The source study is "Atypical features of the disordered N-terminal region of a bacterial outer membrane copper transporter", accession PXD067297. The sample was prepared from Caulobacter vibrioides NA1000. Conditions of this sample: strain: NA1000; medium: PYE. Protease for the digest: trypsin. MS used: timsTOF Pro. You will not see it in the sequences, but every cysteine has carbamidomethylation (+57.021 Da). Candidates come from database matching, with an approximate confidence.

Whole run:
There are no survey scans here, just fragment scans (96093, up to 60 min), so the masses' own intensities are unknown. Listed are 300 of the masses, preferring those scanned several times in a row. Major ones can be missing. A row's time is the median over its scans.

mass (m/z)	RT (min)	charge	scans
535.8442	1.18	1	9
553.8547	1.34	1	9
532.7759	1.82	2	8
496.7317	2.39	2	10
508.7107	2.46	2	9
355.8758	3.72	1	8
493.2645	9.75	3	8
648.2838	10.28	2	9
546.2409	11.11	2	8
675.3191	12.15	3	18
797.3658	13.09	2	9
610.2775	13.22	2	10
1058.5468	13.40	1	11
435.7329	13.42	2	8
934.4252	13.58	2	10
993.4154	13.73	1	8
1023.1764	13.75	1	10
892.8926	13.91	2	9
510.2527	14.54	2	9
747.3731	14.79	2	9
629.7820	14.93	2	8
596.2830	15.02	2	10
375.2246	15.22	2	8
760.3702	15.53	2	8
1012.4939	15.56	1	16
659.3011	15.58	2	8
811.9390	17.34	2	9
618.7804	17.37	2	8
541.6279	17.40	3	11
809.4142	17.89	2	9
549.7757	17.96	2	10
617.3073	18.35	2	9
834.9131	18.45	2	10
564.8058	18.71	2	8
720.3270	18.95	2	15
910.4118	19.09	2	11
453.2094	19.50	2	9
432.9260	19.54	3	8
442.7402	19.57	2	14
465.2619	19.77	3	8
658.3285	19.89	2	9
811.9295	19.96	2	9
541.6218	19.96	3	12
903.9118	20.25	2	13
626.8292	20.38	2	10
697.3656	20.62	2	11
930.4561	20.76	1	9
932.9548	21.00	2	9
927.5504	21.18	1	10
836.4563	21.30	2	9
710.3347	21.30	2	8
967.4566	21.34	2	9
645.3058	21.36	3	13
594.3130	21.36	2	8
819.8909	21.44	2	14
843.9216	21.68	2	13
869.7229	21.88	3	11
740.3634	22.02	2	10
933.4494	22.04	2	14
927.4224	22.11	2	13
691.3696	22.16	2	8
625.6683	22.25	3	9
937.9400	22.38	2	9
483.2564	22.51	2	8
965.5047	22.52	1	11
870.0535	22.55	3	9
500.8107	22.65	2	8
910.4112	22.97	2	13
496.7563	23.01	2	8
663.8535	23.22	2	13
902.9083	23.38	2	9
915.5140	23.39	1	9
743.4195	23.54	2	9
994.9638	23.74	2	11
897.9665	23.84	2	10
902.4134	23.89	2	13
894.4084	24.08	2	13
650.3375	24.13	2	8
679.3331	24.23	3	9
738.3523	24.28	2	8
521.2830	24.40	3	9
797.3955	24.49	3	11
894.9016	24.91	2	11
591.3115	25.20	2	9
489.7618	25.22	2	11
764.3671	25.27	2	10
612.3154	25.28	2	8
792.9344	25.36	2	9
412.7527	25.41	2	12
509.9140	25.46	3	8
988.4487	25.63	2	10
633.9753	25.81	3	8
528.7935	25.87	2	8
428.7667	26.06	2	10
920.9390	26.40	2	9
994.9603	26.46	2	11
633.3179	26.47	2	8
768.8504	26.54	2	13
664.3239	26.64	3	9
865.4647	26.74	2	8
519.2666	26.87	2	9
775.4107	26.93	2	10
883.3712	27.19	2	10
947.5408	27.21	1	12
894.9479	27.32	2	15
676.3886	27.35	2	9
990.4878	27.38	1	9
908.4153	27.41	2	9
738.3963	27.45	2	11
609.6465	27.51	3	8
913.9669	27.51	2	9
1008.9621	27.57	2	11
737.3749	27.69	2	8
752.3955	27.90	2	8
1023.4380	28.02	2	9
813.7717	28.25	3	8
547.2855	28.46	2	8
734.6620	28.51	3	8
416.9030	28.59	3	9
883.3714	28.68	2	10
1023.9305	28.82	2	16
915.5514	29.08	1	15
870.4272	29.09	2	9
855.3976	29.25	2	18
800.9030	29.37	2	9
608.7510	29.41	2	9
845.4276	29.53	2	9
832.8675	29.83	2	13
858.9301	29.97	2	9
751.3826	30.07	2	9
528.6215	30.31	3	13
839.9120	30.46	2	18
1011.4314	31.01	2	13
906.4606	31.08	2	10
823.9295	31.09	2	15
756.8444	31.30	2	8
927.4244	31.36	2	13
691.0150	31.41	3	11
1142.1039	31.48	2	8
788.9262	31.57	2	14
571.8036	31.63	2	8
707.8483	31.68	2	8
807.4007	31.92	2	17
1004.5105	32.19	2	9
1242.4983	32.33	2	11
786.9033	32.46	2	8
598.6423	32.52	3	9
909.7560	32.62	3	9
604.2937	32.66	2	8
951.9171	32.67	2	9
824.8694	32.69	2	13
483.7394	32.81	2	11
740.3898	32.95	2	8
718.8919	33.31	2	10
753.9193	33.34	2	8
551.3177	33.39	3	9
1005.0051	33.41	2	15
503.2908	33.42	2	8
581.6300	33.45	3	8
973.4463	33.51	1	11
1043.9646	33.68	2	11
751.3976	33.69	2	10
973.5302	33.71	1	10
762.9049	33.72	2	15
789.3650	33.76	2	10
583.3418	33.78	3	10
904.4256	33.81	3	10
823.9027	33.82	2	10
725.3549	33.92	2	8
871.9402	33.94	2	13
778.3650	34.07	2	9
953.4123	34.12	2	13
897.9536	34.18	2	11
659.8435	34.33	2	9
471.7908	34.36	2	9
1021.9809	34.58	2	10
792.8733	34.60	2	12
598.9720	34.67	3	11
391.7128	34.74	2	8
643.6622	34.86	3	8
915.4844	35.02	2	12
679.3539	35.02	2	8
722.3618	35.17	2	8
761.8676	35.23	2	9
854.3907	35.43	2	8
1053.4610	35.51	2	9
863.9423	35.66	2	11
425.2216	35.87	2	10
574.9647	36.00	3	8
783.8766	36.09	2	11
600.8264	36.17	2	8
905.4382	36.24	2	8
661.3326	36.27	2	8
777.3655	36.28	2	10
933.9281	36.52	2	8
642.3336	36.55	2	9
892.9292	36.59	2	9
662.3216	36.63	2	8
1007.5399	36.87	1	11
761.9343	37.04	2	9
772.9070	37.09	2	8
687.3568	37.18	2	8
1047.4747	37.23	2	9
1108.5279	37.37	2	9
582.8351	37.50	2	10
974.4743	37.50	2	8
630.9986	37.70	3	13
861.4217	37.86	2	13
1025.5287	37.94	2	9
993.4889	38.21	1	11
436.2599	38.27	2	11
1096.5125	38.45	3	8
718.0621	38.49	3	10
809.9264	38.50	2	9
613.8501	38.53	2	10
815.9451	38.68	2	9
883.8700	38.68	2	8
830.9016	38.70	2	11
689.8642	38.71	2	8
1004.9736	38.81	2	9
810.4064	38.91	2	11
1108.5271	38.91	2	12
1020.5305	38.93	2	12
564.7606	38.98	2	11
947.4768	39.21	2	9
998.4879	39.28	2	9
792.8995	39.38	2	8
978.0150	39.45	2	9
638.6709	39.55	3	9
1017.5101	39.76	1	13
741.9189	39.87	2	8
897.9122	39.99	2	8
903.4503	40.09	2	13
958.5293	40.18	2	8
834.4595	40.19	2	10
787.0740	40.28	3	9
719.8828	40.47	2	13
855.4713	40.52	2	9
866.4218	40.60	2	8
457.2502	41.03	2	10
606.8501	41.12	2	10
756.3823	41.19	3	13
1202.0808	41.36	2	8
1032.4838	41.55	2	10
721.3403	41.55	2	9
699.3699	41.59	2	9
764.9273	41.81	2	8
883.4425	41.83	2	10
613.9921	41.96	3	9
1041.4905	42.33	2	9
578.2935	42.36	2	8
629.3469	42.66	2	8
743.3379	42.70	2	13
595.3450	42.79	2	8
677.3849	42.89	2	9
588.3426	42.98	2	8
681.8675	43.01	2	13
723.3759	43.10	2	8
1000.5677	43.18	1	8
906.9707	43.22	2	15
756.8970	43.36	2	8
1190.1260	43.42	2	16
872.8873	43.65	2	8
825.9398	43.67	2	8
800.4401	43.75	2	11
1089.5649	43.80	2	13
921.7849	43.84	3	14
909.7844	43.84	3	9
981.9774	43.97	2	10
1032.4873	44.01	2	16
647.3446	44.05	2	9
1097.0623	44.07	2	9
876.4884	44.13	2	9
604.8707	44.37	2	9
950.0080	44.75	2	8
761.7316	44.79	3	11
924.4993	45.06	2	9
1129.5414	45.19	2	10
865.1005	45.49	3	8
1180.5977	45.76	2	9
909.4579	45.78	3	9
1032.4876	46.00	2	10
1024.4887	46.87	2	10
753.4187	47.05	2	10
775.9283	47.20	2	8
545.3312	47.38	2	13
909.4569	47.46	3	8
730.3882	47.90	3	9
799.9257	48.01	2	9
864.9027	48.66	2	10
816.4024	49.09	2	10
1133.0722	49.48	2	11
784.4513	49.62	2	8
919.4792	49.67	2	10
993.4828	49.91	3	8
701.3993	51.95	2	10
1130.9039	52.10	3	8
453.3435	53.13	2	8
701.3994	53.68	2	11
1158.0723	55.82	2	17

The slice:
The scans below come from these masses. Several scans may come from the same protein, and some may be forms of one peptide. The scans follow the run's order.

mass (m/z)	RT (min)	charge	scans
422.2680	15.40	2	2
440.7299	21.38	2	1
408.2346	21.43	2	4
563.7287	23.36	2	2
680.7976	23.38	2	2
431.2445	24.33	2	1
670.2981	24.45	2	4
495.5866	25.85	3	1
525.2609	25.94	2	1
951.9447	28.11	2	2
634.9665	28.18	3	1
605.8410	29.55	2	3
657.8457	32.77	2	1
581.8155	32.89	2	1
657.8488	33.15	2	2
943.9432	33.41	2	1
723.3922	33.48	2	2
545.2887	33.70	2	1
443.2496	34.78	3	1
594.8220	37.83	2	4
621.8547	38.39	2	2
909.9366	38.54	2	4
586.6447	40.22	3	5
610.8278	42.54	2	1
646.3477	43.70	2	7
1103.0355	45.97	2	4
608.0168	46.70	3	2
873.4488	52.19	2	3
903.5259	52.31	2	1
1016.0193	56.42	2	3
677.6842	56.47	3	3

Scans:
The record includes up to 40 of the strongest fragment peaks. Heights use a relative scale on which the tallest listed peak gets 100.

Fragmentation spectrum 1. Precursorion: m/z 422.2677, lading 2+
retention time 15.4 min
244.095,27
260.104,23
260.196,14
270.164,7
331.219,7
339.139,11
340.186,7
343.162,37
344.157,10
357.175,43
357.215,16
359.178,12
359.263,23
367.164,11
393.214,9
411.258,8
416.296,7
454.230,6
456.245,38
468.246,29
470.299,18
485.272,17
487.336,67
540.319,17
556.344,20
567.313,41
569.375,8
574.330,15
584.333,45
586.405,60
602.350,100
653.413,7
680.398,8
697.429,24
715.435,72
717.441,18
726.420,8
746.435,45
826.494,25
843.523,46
Plausible peptides:
1) KIDQVLK (prob. 99%)
Protein: MoxR-like ATPase (CCNA_00601, A0A0H3C7C5)
Ion assignments: 260.196: y2 +LK | 359.263: y3 +V | 602.350: y5 +DQ | 715.435: y6 +I | 357.215: b3 +KID | 485.272: b4 +Q | 584.333: b5 +V | 697.429: b6 +L | 470.299: y4-NH3 | 340.186: b3-NH3 | 468.246: b4-NH3 | 567.313: b5-NH3 | 680.398: b6-NH3 | 556.344: a5 | 244.095: DQ internal | 343.162: DQV internal | 357.175: IDQ internal | 456.245: IDQV internal

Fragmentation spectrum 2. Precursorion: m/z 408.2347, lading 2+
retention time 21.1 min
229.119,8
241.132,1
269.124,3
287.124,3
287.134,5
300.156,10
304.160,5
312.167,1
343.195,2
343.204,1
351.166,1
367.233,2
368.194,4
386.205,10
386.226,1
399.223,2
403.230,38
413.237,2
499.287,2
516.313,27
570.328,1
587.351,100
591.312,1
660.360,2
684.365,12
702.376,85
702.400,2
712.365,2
Plausible peptides:
1) LDAIVER (prob. 99%)
Protein: Malate dehydrogenase (mdh, B8GVT2)
Ion assignments: 304.160: y2 +ER | 403.230: y3 +V | 516.313: y4 +I | 587.351: y5 +A | 702.376: y6 +D | 229.119: b2 +LD | 300.156: b3 +A | 413.237: b4 +I | 287.134: y2-NH3 | 386.205: y3-NH3 | 499.287: y4-NH3 | 570.328: y5-NH3 | 684.365: y6-H2O | 399.223: DAIV internal

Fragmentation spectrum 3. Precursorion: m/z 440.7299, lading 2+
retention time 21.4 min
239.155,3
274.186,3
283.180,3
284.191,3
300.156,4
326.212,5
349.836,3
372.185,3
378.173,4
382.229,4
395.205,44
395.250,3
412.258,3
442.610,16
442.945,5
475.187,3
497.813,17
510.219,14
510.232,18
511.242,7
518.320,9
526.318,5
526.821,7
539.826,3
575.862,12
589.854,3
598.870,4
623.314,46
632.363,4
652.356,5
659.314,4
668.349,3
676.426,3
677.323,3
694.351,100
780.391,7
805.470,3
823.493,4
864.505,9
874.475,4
Plausible peptides:
1) SVALDYGR (prob. 99%)
Protein: MoxR-like ATPase (CCNA_00601, A0A0H3C7C5)
Ion assignments: 395.205: y3 +YGR | 510.232: y4 +D | 623.314: y5 +L | 694.351: y6 +A | 378.173: y3-NH3 | 677.323: y6-NH3 | 300.156: ALD internal

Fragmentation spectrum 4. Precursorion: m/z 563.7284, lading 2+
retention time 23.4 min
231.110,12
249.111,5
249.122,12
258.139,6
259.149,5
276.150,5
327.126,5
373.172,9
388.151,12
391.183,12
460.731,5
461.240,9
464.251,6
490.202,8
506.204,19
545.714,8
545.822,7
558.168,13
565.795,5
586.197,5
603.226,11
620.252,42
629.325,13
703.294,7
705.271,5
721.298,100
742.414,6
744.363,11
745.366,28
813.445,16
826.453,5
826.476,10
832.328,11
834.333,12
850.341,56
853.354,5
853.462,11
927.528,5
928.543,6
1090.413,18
Plausible peptides:
1) EFETNDDEK (prob. 99%)
Protein: Malate dehydrogenase (mdh, B8GVT2)
Ion assignments: 391.183: y3 +DEK | 506.204: y4 +D | 620.252: y5 +N | 721.298: y6 +T | 850.341: y7 +E | 373.172: y3-H2O | 603.226: y5-NH3 | 703.294: y6-H2O | 832.328: y7-H2O | 490.202: y8-H2O 2+ | 388.151: b3-H2O | 249.122: a2

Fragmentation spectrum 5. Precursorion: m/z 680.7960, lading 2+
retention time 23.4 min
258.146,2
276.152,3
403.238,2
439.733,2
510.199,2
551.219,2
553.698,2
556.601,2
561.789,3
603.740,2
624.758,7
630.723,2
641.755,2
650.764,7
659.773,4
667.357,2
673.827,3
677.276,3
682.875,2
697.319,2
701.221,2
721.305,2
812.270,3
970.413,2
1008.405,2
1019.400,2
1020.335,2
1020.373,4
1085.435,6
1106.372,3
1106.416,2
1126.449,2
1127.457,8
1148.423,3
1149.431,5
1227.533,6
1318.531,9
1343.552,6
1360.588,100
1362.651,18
Plausible peptides:
1) IVEFETNDDEK and a sodium ion in place of a proton (+21.982 Da), position not fixed by the fragments (prob. 40%)
Protein: Malate dehydrogenase (mdh, B8GVT2), if the peptide is right
Ion assignments: 276.152: y2 +EK | 1019.400: y8 | 510.199: y8 2+ | 1148.423: y9 +E | 970.413: b8 | 1085.435: b9 +D | 258.146: y2-H2O | 1360.588: precursor

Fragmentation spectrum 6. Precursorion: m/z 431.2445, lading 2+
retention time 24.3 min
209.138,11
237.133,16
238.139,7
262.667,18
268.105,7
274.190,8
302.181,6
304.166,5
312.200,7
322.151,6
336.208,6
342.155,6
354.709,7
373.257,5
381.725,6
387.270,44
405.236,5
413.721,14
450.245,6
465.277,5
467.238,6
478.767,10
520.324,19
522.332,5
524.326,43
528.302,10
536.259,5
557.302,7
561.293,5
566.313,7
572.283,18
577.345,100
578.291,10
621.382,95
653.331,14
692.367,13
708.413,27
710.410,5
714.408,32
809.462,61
Plausible peptides:
1) FHGFVVR (prob. 90%)
Protein: Rieske (2Fe-2S) domain protein (CCNA_02613, A0A0H3CA82)
Ion assignments: 274.190: y2 +VR | 373.257: y3 +V | 520.324: y4 +F | 577.345: y5 +G | 714.408: y6 +H | 342.155: b3 +FHG | 304.166: GFV internal
Probably co-isolated: VHVFTSPHLVR (3+), giving 237.133: b2 | 387.270: y3 | 621.382: y5 | 708.413: y6 | 809.462: y7

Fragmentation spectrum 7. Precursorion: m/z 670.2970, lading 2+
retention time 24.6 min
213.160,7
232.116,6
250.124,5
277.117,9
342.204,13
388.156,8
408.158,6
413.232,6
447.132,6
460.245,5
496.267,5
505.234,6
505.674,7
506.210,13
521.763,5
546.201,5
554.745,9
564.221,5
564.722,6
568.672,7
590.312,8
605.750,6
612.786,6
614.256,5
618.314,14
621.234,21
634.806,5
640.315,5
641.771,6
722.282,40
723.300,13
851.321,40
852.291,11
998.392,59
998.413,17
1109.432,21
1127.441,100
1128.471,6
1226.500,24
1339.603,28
Plausible peptides:
1) IVEFETN(deam)DDEK (prob. 99%)
Protein: Malate dehydrogenase (mdh, B8GVT2)
Ion assignments: 506.210: y4 | 621.234: y5 +N(deam) | 722.282: y6 +T | 851.321: y7 +E | 998.392: y8 +F | 1127.441: y9 +E | 564.221: y9 2+ | 1226.500: y10 +V | 213.160: b2 +IV | 342.204: b3 +E | 618.314: b5 +FE | 1109.432: y9-H2O | 277.117: EF internal | 447.132: TN(deam)DD internal | 564.722: y9 2+ M+1

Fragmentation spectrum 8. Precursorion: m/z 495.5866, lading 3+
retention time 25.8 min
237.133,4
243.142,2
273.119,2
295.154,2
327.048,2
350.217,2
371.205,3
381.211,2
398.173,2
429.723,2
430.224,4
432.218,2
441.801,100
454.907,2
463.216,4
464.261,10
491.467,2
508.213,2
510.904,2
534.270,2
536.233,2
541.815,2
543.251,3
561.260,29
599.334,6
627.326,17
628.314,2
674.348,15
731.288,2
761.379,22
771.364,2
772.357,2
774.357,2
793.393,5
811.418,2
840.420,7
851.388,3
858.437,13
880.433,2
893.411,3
Plausible peptides:
1) HVLNYPSIEQER (prob. 99%)
Protein: MoxR-like ATPase (CCNA_00601, A0A0H3C7C5)
Ion assignments: 432.218: y3 +QER | 561.260: y4 +E | 674.348: y5 +I | 761.379: y6 +S | 858.437: y7 +P | 429.723: y7 2+ | 237.133: b2 +HV | 350.217: b3 +L | 464.261: b4 +N | 627.326: b5 +Y | 811.418: b7 +PS | 543.251: y4-H2O | 840.420: y7-H2O | 793.393: b7-H2O | 599.334: a5

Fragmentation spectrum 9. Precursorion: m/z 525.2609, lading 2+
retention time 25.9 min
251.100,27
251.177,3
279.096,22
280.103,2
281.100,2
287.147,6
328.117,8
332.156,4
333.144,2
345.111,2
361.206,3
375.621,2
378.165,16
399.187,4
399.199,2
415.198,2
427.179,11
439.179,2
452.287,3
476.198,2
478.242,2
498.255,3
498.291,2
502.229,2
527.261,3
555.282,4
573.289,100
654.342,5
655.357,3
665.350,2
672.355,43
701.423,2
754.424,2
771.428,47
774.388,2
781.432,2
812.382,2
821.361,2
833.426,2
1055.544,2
Plausible peptides:
1) DYVVPDDVK (prob. 99%)
Protein: MoxR-like ATPase (CCNA_00601, A0A0H3C7C5)
Ion assignments: 361.206: y3 +DVK | 573.289: y5 +PD | 287.147: y5 2+ | 672.355: y6 +V | 771.428: y7 +V | 279.096: b2 +DY | 378.165: b3 +V | 555.282: y5-H2O | 654.342: y6-H2O | 251.100: a2 | 427.179: VPDD internal

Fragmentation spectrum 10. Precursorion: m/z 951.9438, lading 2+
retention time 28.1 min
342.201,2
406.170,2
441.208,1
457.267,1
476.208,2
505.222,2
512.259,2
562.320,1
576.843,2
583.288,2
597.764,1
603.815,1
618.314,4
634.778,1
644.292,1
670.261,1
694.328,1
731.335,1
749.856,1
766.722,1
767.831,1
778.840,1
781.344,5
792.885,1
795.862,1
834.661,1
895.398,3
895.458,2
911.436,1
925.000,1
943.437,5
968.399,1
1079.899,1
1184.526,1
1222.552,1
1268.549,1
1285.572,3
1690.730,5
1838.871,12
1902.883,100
Compared with scan 7, the neutral mass is about 563.29 Da heavier. Recurring here: scan 7's b3 and b5. Moved by the same mass: scan 7's y5 to 1184.526 (y10 here), y6 to 1285.572 (y11 here), y9 to 1690.730 (y14 here).
Plausible peptides:
1) IVEFETNDDEKAM(ox)FAK (prob. 90%)
Protein: Malate dehydrogenase (mdh, B8GVT2)
Ion assignments: 512.259: y4 | 583.288: y5 +A | 1184.526: y10 | 1285.572: y11 +T | 781.344: y13 2+ +FE | 1690.730: y14 +E | 895.398: y15 2+ +V | 342.201: b3 +IVE | 618.314: b5 +FE | 1268.549: y11-NH3 | 634.778: y11-NH3 2+ | 943.437: precursor-NH3 2+ | 1902.883: precursor

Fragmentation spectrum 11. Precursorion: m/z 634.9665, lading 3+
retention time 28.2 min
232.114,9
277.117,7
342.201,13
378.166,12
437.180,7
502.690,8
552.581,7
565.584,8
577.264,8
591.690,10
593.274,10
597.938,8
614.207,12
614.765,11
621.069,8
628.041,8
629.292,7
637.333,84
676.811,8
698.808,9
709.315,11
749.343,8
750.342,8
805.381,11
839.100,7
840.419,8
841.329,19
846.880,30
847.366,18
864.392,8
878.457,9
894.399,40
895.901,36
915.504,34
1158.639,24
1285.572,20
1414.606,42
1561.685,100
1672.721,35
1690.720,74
Same neutral mass as scan 10, at another charge and at about the same time. The peaks in common include scan 10's b3, y11 and y14.
Plausible peptides:
1) IVEFETNDDEKAM(ox)FAK (prob. 90%)
Protein: Malate dehydrogenase (mdh, B8GVT2)
Ion assignments: 840.419: y7 | 1285.572: y11 | 1414.606: y12 +E | 1561.685: y13 +F | 1690.720: y14 +E | 342.201: b3 +IVE | 698.808: y12-H2O 2+ | 1672.721: y14-H2O | 629.292: precursor-NH3 3+ | 378.166: FET internal

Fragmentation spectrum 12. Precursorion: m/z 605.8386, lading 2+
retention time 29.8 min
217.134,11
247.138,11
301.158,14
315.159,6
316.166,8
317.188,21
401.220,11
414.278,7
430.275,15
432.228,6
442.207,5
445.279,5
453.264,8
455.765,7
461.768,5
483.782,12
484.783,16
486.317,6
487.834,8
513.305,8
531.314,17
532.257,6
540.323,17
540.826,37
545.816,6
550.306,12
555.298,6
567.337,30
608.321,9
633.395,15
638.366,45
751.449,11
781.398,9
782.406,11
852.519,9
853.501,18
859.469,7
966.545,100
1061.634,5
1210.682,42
Plausible peptides:
1) MIGGTLAHIAAR (prob. 99%)
Protein: Malate dehydrogenase (mdh, B8GVT2)
Ion assignments: 317.188: y3 +AAR | 430.275: y4 +I | 567.337: y5 +H | 638.366: y6 +A | 751.449: y7 +L | 852.519: y8 +T | 966.545: y10 +GG | 483.782: y10 2+ | 540.323: y11 2+ +I | 781.398: b8 | 550.306: y5-NH3 | 1061.634: y11-H2O | 531.314: y11-H2O 2+ | 442.207: b5-H2O | 555.298: b6-H2O | 217.134: a2

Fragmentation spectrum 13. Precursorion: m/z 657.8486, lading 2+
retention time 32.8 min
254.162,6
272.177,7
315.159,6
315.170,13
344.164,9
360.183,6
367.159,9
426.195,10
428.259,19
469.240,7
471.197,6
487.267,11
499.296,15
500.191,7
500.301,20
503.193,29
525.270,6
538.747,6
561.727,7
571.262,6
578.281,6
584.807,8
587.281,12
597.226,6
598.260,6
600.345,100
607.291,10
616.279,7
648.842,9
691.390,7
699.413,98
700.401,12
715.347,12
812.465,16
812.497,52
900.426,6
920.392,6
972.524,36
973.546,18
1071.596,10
Plausible peptides:
1) GADVCIVTAGVPR (prob. 99%)
Protein: Malate dehydrogenase (mdh, B8GVT2)
Ion assignments: 272.177: y2 +PR | 428.259: y4 +GV | 499.296: y5 +A | 600.345: y6 +T | 699.413: y7 +V | 812.497: y8 +I | 972.524: y9 +C | 1071.596: y10 +V | 503.193: b5 | 616.279: b6 +I | 715.347: b7 +V | 254.162: y2-H2O | 584.807: y11-H2O 2+ | 598.260: b6-H2O | 648.842: precursor-H2O 2+

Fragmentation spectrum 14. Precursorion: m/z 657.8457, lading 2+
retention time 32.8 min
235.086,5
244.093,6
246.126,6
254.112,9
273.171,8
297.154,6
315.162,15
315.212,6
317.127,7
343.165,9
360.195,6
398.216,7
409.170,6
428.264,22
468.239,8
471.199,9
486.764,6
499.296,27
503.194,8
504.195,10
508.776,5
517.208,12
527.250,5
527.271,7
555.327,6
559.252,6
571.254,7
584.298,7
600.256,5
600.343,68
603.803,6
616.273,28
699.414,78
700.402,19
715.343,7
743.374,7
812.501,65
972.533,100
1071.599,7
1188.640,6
Same precursor as scan 13 and at about the same time. The peaks in common include that scan's b7, y4, y5, y6, y7, y8, y9 and y10.
Plausible peptides:
1) GADVCIVTAGVPR (prob. 99%)
Protein: Malate dehydrogenase (mdh, B8GVT2)
Ion assignments: 428.264: y4 | 499.296: y5 +A | 600.343: y6 +T | 699.414: y7 +V | 812.501: y8 +I | 972.533: y9 +C | 486.764: y9 2+ | 1071.599: y10 +V | 244.093: b3 +GAD | 343.165: b4 +V | 503.194: b5 +C | 616.273: b6 +I | 715.343: b7 +V

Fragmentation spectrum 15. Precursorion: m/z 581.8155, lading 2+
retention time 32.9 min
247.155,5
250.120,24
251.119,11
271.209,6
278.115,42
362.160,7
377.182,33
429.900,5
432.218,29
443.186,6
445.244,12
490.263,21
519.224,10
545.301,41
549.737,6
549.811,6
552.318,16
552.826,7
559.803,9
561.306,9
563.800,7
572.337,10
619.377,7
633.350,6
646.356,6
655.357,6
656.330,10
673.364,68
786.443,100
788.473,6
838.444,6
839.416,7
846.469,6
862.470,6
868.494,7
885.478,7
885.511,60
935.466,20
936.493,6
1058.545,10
Plausible peptides:
1) NYVLQIGEAR (prob. 99%)
Protein: Rieske (2Fe-2S) domain protein (CCNA_02613, A0A0H3CA82)
Ion assignments: 432.218: y4 | 545.301: y5 +I | 673.364: y6 +Q | 786.443: y7 +L | 885.511: y8 +V | 278.115: b2 +NY | 377.182: b3 +V | 490.263: b4 +L | 655.357: y6-H2O | 656.330: y6-NH3 | 868.494: y8-NH3 | 250.120: a2

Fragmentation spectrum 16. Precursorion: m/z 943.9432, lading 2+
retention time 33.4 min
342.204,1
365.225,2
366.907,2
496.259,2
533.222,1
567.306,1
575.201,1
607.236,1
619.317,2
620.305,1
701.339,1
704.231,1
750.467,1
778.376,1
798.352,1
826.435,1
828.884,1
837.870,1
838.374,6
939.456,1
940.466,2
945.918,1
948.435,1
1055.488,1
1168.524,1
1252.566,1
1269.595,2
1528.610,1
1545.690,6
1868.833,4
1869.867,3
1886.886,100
Relative to scan 10, this peptide measures about 16.00 Da lighter. Recurring here: that scan's b3. Moved by the same mass: that scan's y4 to 496.259, y10 to 1168.524, y11 to 1269.595.
Plausible peptides:
1) IVEFETNDDEKAMFAK (prob. 90%)
Protein: Malate dehydrogenase (mdh, B8GVT2)
Ion assignments: 365.225: y3 +FAK | 496.259: y4 +M | 567.306: y5 +A | 939.456: y8 +DEK | 1168.524: y10 +ND | 1269.595: y11 +T | 1545.690: y13 +FE | 837.870: y14 2+ +E | 342.204: b3 +IVE | 948.435: b8 | 1252.566: y11-NH3 | 701.339: b6-H2O | 1886.886: precursor

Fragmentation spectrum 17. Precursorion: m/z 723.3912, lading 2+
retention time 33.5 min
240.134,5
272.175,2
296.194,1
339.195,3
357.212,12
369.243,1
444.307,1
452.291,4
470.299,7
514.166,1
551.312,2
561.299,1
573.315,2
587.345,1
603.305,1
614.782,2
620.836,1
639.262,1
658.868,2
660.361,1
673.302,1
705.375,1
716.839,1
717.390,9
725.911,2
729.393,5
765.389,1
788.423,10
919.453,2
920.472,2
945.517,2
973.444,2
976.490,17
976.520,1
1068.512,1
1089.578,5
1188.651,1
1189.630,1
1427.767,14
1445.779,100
Plausible peptides:
1) EKVIGMAGVLDSAR (prob. 99%)
Protein: Malate dehydrogenase (mdh, B8GVT2)
Ion assignments: 561.299: y5 | 660.361: y6 +V | 717.390: y7 +G | 788.423: y8 +A | 919.453: y9 +M | 976.490: y10 +G | 1089.578: y11 +I | 1188.651: y12 +V | 658.868: y13 2+ +K | 357.212: b3 +EKV | 470.299: b4 +I | 729.393: b7 +GMA | 240.134: b2-H2O | 452.291: b4-H2O | 1445.779: precursor

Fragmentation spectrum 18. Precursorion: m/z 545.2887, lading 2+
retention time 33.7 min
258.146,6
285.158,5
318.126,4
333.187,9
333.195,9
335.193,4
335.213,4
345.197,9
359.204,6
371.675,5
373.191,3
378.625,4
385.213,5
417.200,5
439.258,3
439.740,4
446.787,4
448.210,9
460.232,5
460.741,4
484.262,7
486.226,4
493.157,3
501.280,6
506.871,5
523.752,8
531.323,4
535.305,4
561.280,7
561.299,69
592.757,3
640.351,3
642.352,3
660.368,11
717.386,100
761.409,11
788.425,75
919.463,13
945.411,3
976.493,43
Against scan 17, the neutral mass is about 356.21 Da lighter. Recurring here: scan 17's y5, y6, y7, y8, y9 and y10. Shifted by that mass: that scan's b7 to 373.191 (b4 here).
Plausible peptides:
1) IGMAGVLDSAR (prob. 99%)
Protein: Malate dehydrogenase (mdh, B8GVT2)
Ion assignments: 333.187: y3 +SAR | 448.210: y4 +D | 561.299: y5 +L | 660.368: y6 +V | 717.386: y7 +G | 359.204: y7 2+ | 788.425: y8 +A | 919.463: y9 +M | 460.232: y9 2+ | 976.493: y10 +G | 373.191: b4 | 642.352: b7 +GVL | 345.197: a4

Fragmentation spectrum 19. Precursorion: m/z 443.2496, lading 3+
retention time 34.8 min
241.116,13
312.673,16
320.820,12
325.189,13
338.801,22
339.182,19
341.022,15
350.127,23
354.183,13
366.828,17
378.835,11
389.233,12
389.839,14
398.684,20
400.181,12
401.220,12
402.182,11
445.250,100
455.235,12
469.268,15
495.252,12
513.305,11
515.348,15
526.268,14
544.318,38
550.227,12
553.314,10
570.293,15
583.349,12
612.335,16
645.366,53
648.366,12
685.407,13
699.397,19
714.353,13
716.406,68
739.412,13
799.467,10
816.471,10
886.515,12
Plausible peptides:
1) AAIDAAVATVAQAR (prob. 90%)
Protein: MoxR-like ATPase (CCNA_00601, A0A0H3C7C5)
Ion assignments: 445.250: y4 | 544.318: y5 +V | 645.366: y6 +T | 716.406: y7 +A | 886.515: y9 +AV | 612.335: b7 | 495.252: b6-H2O

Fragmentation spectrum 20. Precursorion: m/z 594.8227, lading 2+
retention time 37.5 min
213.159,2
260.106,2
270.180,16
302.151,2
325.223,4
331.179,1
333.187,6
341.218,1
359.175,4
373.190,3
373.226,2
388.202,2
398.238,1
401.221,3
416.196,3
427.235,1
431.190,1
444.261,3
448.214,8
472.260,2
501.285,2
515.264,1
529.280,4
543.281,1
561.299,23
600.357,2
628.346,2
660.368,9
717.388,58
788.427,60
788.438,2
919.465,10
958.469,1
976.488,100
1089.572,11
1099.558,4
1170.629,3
Against scan 18, this peptide measures about 99.07 Da heavier. Recurring here: scan 18's y3, y4, y5, y6, y7, y8, y9 and y10. Moved by the same mass: scan 18's b4 to 472.260 (b5 here).
Plausible peptides:
1) VIGMAGVLDSAR (prob. 99%)
Protein: Malate dehydrogenase (mdh, B8GVT2)
Ion assignments: 333.187: y3 +SAR | 448.214: y4 +D | 561.299: y5 +L | 660.368: y6 +V | 717.388: y7 +G | 788.427: y8 +A | 919.465: y9 +M | 976.488: y10 +G | 1089.572: y11 +I | 213.159: b2 +VI | 270.180: b3 +G | 401.221: b4 +M | 472.260: b5 +A | 529.280: b6 +G | 628.346: b7 +V | 431.190: y4-NH3 | 958.469: y10-H2O | 373.226: a4 | 444.261: a5 | 501.285: a6 | 600.357: a7 | 260.106: GMA internal | 302.151: IGM internal | 341.218: AGVL internal | 359.175: MAGV internal | 373.190: IGMA internal

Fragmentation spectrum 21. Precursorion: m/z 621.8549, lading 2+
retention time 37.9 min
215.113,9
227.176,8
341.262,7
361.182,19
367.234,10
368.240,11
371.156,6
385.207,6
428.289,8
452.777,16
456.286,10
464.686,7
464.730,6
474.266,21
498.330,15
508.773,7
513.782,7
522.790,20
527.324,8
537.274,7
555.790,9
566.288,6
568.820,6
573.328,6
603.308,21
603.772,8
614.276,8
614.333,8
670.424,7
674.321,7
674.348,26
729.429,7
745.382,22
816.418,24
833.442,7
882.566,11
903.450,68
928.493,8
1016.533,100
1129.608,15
Plausible peptides:
1) LILSAAAEIEGR (prob. 99%)
Protein: MoxR-like ATPase (CCNA_00601, A0A0H3C7C5)
Ion assignments: 361.182: y3 +EGR | 474.266: y4 +I | 603.308: y5 +E | 674.348: y6 +A | 745.382: y7 +A | 816.418: y8 +A | 903.450: y9 +S | 1016.533: y10 +L | 508.773: y10 2+ | 227.176: b2 +LI | 498.330: b5 +LSA | 215.113: y2-NH3 | 385.207: AAEI internal

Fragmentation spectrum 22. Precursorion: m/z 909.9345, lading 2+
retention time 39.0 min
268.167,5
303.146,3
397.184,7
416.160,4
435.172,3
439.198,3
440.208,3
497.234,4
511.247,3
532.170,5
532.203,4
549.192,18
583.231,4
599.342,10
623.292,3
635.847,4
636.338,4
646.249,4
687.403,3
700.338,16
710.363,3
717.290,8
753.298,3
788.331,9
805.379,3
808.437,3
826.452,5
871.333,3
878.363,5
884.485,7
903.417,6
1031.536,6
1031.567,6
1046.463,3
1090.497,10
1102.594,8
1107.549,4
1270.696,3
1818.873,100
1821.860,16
Plausible peptides:
1) TGQM(ox)DPAAFGVEPVLDR (prob. 90%)
Protein: MoxR-like ATPase (CCNA_00601, A0A0H3C7C5)
Ion assignments: 599.342: y5 | 884.485: y8 +GVE | 1031.567: y9 +F | 1102.594: y10 +A | 1270.696: y12 +PA | 635.847: y12 2+ | 549.192: b5 | 646.249: b6 +P | 717.290: b7 +A | 788.331: b8 +A | 416.160: b4-H2O | 532.170: b5-NH3 | 1818.873: precursor

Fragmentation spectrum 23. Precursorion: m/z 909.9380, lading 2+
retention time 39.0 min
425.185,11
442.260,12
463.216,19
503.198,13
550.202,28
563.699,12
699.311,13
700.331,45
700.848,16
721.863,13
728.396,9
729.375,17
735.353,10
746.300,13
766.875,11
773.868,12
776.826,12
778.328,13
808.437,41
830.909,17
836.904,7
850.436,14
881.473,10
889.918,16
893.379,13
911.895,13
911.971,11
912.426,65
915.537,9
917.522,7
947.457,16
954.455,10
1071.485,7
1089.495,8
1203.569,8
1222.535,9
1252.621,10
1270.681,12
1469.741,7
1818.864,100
Plausible peptides:
1) TGQM(ox)DPAAFGVEPVLDR (prob. 90%)
Protein: MoxR-like ATPase (CCNA_00601, A0A0H3C7C5)
Ion assignments: 728.396: y6 | 1270.681: y12 | 766.875: y14 2+ +M(ox)D | 830.909: y15 2+ +Q | 1818.864: precursor

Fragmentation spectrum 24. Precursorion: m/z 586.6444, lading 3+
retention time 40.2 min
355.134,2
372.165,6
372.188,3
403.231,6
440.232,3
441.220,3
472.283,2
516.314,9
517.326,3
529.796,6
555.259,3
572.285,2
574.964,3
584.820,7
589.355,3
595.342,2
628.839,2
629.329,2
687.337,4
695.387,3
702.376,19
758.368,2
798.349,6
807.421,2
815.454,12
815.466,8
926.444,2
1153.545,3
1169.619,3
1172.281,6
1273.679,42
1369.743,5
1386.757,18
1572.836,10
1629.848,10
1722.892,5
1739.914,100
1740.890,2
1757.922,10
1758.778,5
Compared with scan 2, the neutral mass is about 942.46 Da heavier. Shared peaks include scan 2's y3, y4 and y6.
Plausible peptides:
1) QGWLSQDKLDAIVER (prob. 99%)
Protein: Malate dehydrogenase (mdh, B8GVT2)
Ion assignments: 403.231: y3 +VER | 516.314: y4 +I | 702.376: y6 +DA | 815.466: y7 +L | 472.283: y8 2+ +K | 529.796: y9 2+ +D | 1273.679: y11 +SQ | 1386.757: y12 +L | 1572.836: y13 +W | 1629.848: y14 +G | 372.165: b3 +QGW | 572.285: b5 +LS | 1169.619: y10-NH3 | 584.820: y10-H2O 2+ | 1369.743: y12-NH3 | 355.134: b3-NH3 | 555.259: b5-NH3 | 798.349: b7-NH3 | 926.444: b8-NH3 | 1757.922: precursor | 372.188: QDK internal

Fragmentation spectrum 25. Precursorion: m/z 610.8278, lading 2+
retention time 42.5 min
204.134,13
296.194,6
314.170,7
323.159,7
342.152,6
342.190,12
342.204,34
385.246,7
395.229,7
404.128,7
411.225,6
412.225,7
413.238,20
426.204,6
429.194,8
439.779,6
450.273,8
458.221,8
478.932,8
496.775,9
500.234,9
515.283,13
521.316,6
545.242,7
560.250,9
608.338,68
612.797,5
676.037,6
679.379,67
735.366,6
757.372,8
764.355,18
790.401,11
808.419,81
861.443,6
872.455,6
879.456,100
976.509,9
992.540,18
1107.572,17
Plausible peptides:
1) LDIAEASAVFGK (prob. 99%)
Protein: Malate dehydrogenase (mdh, B8GVT2)
Ion assignments: 204.134: y2 +GK | 450.273: y4 +VF | 521.316: y5 +A | 608.338: y6 +S | 679.379: y7 +A | 808.419: y8 +E | 879.456: y9 +A | 992.540: y10 +I | 496.775: y10 2+ | 1107.572: y11 +D | 342.204: b3 +LDI | 413.238: b4 +A | 790.401: y8-H2O | 861.443: y9-H2O | 395.229: b4-H2O | 385.246: a4 | 314.170: IAE internal

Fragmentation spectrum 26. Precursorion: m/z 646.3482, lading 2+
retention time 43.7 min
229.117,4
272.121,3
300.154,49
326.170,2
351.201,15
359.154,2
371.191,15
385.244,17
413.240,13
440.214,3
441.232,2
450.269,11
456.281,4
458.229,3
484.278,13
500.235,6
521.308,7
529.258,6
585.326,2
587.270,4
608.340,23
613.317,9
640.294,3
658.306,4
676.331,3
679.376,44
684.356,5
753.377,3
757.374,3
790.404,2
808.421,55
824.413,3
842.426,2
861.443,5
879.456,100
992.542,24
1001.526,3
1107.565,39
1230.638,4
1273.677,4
Relative to scan 25, the neutral mass is about 71.04 Da heavier. The peaks in common include that scan's y4, y5, y6, y7, y8, y9, y10 and y11. Moved by the same mass: that scan's b3 to 413.240 (b4 here), b4 to 484.278 (b5 here).
Plausible peptides:
1) ALDIAEASAVFGK (prob. 99%)
Protein: Malate dehydrogenase (mdh, B8GVT2)
Ion assignments: 351.201: y3 +FGK | 450.269: y4 +V | 521.308: y5 +A | 608.340: y6 +S | 679.376: y7 +A | 808.421: y8 +E | 879.456: y9 +A | 992.542: y10 +I | 1107.565: y11 +D | 300.154: b3 +ALD | 413.240: b4 +I | 484.278: b5 +A | 613.317: b6 +E | 684.356: b7 +A | 842.426: b9 +SA | 790.404: y8-H2O | 861.443: y9-H2O | 753.377: b8-H2O | 824.413: b9-H2O | 385.244: a4 | 456.281: a5 | 585.326: a6 | 229.117: LD internal | 272.121: AEA internal | 359.154: AEAS internal

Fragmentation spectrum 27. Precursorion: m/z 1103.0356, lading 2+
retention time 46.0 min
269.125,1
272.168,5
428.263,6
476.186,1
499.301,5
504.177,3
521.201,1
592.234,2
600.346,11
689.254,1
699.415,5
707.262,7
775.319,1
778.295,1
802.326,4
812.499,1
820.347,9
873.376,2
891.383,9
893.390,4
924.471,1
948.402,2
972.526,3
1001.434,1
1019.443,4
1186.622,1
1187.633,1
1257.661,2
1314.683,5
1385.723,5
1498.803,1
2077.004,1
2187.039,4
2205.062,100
Relative to scan 13, the neutral mass is about 890.37 Da heavier. Recurring here: scan 13's y4, y5, y6, y7, y8 and y9.
Plausible peptides:
1) GANDYADIAGADVCIVTAGVPR (prob. 99%)
Protein: Malate dehydrogenase (mdh, B8GVT2)
Ion assignments: 272.168: y2 +PR | 428.263: y4 +GV | 499.301: y5 +A | 600.346: y6 +T | 699.415: y7 +V | 812.499: y8 +I | 972.526: y9 +C | 1186.622: y11 +DV | 1257.661: y12 +A | 1314.683: y13 +G | 1385.723: y14 +A | 1498.803: y15 +I | 924.471: y18 2+ +YAD | 2077.004: y20 +ND | 521.201: b5 | 592.234: b6 +A | 707.262: b7 +D | 820.347: b8 +I | 891.383: b9 +A | 948.402: b10 +G | 1019.443: b11 +A | 504.177: b5-NH3 | 689.254: b7-H2O | 873.376: b9-H2O | 1001.434: b11-H2O | 2205.062: precursor | 1187.633: y11 M+1

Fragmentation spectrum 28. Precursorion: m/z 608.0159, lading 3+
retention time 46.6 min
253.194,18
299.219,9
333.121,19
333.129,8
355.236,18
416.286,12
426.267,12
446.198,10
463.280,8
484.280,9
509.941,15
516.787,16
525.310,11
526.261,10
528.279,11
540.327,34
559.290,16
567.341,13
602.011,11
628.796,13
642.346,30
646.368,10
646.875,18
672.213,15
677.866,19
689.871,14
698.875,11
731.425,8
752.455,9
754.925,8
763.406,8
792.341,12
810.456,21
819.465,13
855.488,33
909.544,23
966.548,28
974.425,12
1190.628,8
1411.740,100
Against scan 12, the neutral mass is about 611.36 Da heavier. The peaks in common include scan 12's y5, y10 and y11 2+.
Plausible peptides:
1) IALIGAGM(ox)IGGTLAHIAAR (prob. 90%)
Protein: Malate dehydrogenase (mdh, B8GVT2)
Ion assignments: 567.341: y5 | 909.544: y9 | 966.548: y10 +G | 540.327: y11 2+ +I | 642.346: y13 2+ +GM(ox) | 677.866: y14 2+ +A | 1411.740: y15 +G | 819.465: y17 2+ +LI | 810.456: y17-H2O 2+ | 602.011: precursor-H2O 3+ | 333.121: GAGM(ox) internal | 355.236: ALIG internal

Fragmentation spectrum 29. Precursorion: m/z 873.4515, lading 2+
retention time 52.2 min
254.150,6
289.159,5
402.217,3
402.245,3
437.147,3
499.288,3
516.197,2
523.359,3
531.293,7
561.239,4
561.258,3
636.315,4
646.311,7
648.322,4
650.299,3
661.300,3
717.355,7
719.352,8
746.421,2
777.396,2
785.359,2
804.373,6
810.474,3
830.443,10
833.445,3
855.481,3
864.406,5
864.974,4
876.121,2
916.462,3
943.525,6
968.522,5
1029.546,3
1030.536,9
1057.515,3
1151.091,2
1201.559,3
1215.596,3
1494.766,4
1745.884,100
Plausible peptides:
1) GPVFCELLLADEINR (prob. 99%)
Protein: MoxR-like ATPase (CCNA_00601, A0A0H3C7C5)
Ion assignments: 289.159: y2 +NR | 402.245: y3 +I | 531.293: y4 +E | 646.311: y5 +D | 717.355: y6 +A | 830.443: y7 +L | 943.525: y8 +L | 254.150: b3 +GPV | 561.258: b5 +FC | 916.462: b8 +ELL | 1029.546: b9 +L | 1215.596: b11 +AD | 785.359: b7-H2O | 1745.884: precursor | 437.147: FCE internal

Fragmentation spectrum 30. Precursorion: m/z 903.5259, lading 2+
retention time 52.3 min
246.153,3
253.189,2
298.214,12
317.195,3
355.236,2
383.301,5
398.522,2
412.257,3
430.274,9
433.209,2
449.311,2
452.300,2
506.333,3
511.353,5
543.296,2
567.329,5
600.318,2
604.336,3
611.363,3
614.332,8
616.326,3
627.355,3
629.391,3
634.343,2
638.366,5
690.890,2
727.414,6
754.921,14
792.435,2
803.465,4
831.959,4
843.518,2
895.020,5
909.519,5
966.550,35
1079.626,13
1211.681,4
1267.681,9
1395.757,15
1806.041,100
Relative to scan 28, the neutral mass is about 15.99 Da lighter. Shared peaks include that scan's y5 and y10. Moved by the same mass, divided by the ion's charge: scan 28's y13 2+ to 634.343, y15 to 1395.757.
Plausible peptides:
1) IALIGAGMIGGTLAHIAAR (prob. 99%)
Protein: Malate dehydrogenase (mdh, B8GVT2)
Ion assignments: 246.153: y2 +AR | 317.195: y3 +A | 430.274: y4 +I | 567.329: y5 +H | 638.366: y6 +A | 909.519: y9 +GTL | 966.550: y10 +G | 1079.626: y11 +I | 1267.681: y13 +GM | 634.343: y13 2+ | 1395.757: y15 +GA | 754.921: y16 2+ +I | 298.214: b3 +IAL | 727.414: b8 | 895.020: precursor-NH3 2+ | 1806.041: precursor

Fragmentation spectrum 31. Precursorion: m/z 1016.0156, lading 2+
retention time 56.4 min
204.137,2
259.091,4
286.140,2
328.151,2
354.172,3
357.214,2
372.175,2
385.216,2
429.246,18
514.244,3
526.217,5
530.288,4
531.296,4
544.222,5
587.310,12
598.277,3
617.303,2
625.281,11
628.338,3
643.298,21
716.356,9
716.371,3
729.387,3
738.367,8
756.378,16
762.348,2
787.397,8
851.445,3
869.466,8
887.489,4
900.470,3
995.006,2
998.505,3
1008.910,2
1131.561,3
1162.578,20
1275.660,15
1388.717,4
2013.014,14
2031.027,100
Plausible peptides:
1) EELGDVILFDIAEGTPQGK (prob. 99%)
Protein: Malate dehydrogenase (mdh, B8GVT2)
Ion assignments: 204.137: y2 +GK | 429.246: y4 +PQ | 530.288: y5 +T | 587.310: y6 +G | 716.356: y7 +E | 787.397: y8 +A | 900.470: y9 +I | 1162.578: y11 +FD | 1275.660: y12 +L | 1388.717: y13 +I | 259.091: b2 +EE | 372.175: b3 +L | 544.222: b5 +GD | 643.298: b6 +V | 756.378: b7 +I | 869.466: b8 +L | 1131.561: b10 +FD | 354.172: b3-H2O | 526.217: b5-H2O | 625.281: b6-H2O | 738.367: b7-H2O | 851.445: b8-H2O | 998.505: b9-H2O | 2031.027: precursor | 286.140: LGD internal

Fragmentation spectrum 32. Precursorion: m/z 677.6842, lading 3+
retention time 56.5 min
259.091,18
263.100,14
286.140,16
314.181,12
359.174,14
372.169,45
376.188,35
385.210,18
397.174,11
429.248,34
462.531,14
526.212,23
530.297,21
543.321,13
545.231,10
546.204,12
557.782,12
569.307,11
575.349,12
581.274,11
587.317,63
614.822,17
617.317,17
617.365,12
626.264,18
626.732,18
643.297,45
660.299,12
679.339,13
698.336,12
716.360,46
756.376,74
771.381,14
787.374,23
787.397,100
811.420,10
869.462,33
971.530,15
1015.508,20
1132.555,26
Same neutral mass as scan 31, in a different charge state and at about the same time. The peaks in common include that scan's b6, b7, b8, y4, y5, y6, y7 and y8.
Plausible peptides:
1) EELGDVILFDIAEGTPQGK (prob. 99%)
Protein: Malate dehydrogenase (mdh, B8GVT2)
Ion assignments: 429.248: y4 | 530.297: y5 +T | 587.317: y6 +G | 716.360: y7 +E | 787.397: y8 +A | 1015.508: y10 +DI | 259.091: b2 +EE | 643.297: b6 | 756.376: b7 +I | 869.462: b8 +L | 314.181: y3-H2O | 569.307: y6-H2O | 526.212: b5-H2O | 286.140: LGD internal | 376.188: LFD internal | 385.210: LGDV internal

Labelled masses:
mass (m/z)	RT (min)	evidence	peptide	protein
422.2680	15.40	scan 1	KIDQVLK	MoxR-like ATPase (A0A0H3C7C5)
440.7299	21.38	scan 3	SVALDYGR	MoxR-like ATPase (A0A0H3C7C5)
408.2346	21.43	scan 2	LDAIVER	mdh
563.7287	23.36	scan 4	EFETNDDEK	mdh
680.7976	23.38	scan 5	IVEFETNDDEK, carrying a sodium ion in place of a proton (+21.982 Da) at an undetermined site (only a guess)	mdh, if the peptide is right
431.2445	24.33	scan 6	FHGFVVR	Rieske (2Fe-2S) domain protein (A0A0H3CA82)
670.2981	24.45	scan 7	IVEFETN(deam)DDEK	mdh
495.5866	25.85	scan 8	HVLNYPSIEQER	MoxR-like ATPase (A0A0H3C7C5)
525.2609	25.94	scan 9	DYVVPDDVK	MoxR-like ATPase (A0A0H3C7C5)
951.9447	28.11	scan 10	IVEFETNDDEKAM(ox)FAK	mdh
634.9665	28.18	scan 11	IVEFETNDDEKAM(ox)FAK	mdh
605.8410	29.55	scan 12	MIGGTLAHIAAR	mdh
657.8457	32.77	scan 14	GADVCIVTAGVPR	mdh
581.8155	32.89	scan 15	NYVLQIGEAR	Rieske (2Fe-2S) domain protein (A0A0H3CA82)
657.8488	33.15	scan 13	GADVCIVTAGVPR	mdh
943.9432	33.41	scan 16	IVEFETNDDEKAMFAK	mdh
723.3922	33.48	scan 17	EKVIGMAGVLDSAR	mdh
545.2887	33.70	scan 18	IGMAGVLDSAR	mdh
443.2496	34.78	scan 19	AAIDAAVATVAQAR	MoxR-like ATPase (A0A0H3C7C5)
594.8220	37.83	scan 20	VIGMAGVLDSAR	mdh
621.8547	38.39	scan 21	LILSAAAEIEGR	MoxR-like ATPase (A0A0H3C7C5)
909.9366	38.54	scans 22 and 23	TGQM(ox)DPAAFGVEPVLDR	MoxR-like ATPase (A0A0H3C7C5)
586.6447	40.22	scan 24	QGWLSQDKLDAIVER	mdh
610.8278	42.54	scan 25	LDIAEASAVFGK	mdh
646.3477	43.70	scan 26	ALDIAEASAVFGK	mdh
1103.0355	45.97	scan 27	GANDYADIAGADVCIVTAGVPR	mdh
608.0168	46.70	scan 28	IALIGAGM(ox)IGGTLAHIAAR	mdh
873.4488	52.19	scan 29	GPVFCELLLADEINR	MoxR-like ATPase (A0A0H3C7C5)
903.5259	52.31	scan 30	IALIGAGMIGGTLAHIAAR	mdh
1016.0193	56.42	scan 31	EELGDVILFDIAEGTPQGK	mdh
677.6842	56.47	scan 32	EELGDVILFDIAEGTPQGK	mdh

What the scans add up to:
- Scans 1, 3, 8, 9, 19, 21, 22, 23 and 29: 8 peptides of MoxR-like ATPase (CCNA_00601, A0A0H3C7C5). These scans cover residues 66-73, 103-117, 177-188, 198-228, 276-284 and 295-313 of its 323 residues.
- Scans 2, 4, 7, 10, 11, 12, 13, 14, 16, 17, 18, 20, 24, 25, 26, 27, 28, 30, 31 and 32: 15 peptides of Malate dehydrogenase (mdh, B8GVT2). These scans cover residues 6-56, 62-83, 139-152, 200-214 and 285-300 of its 320 residues. Scan 5 may belong here too.
- Scans 6 and 15: 2 peptides of Rieske (2Fe-2S) domain protein (CCNA_02613, A0A0H3CA82). These scans cover residues 35-51 of its 126 residues.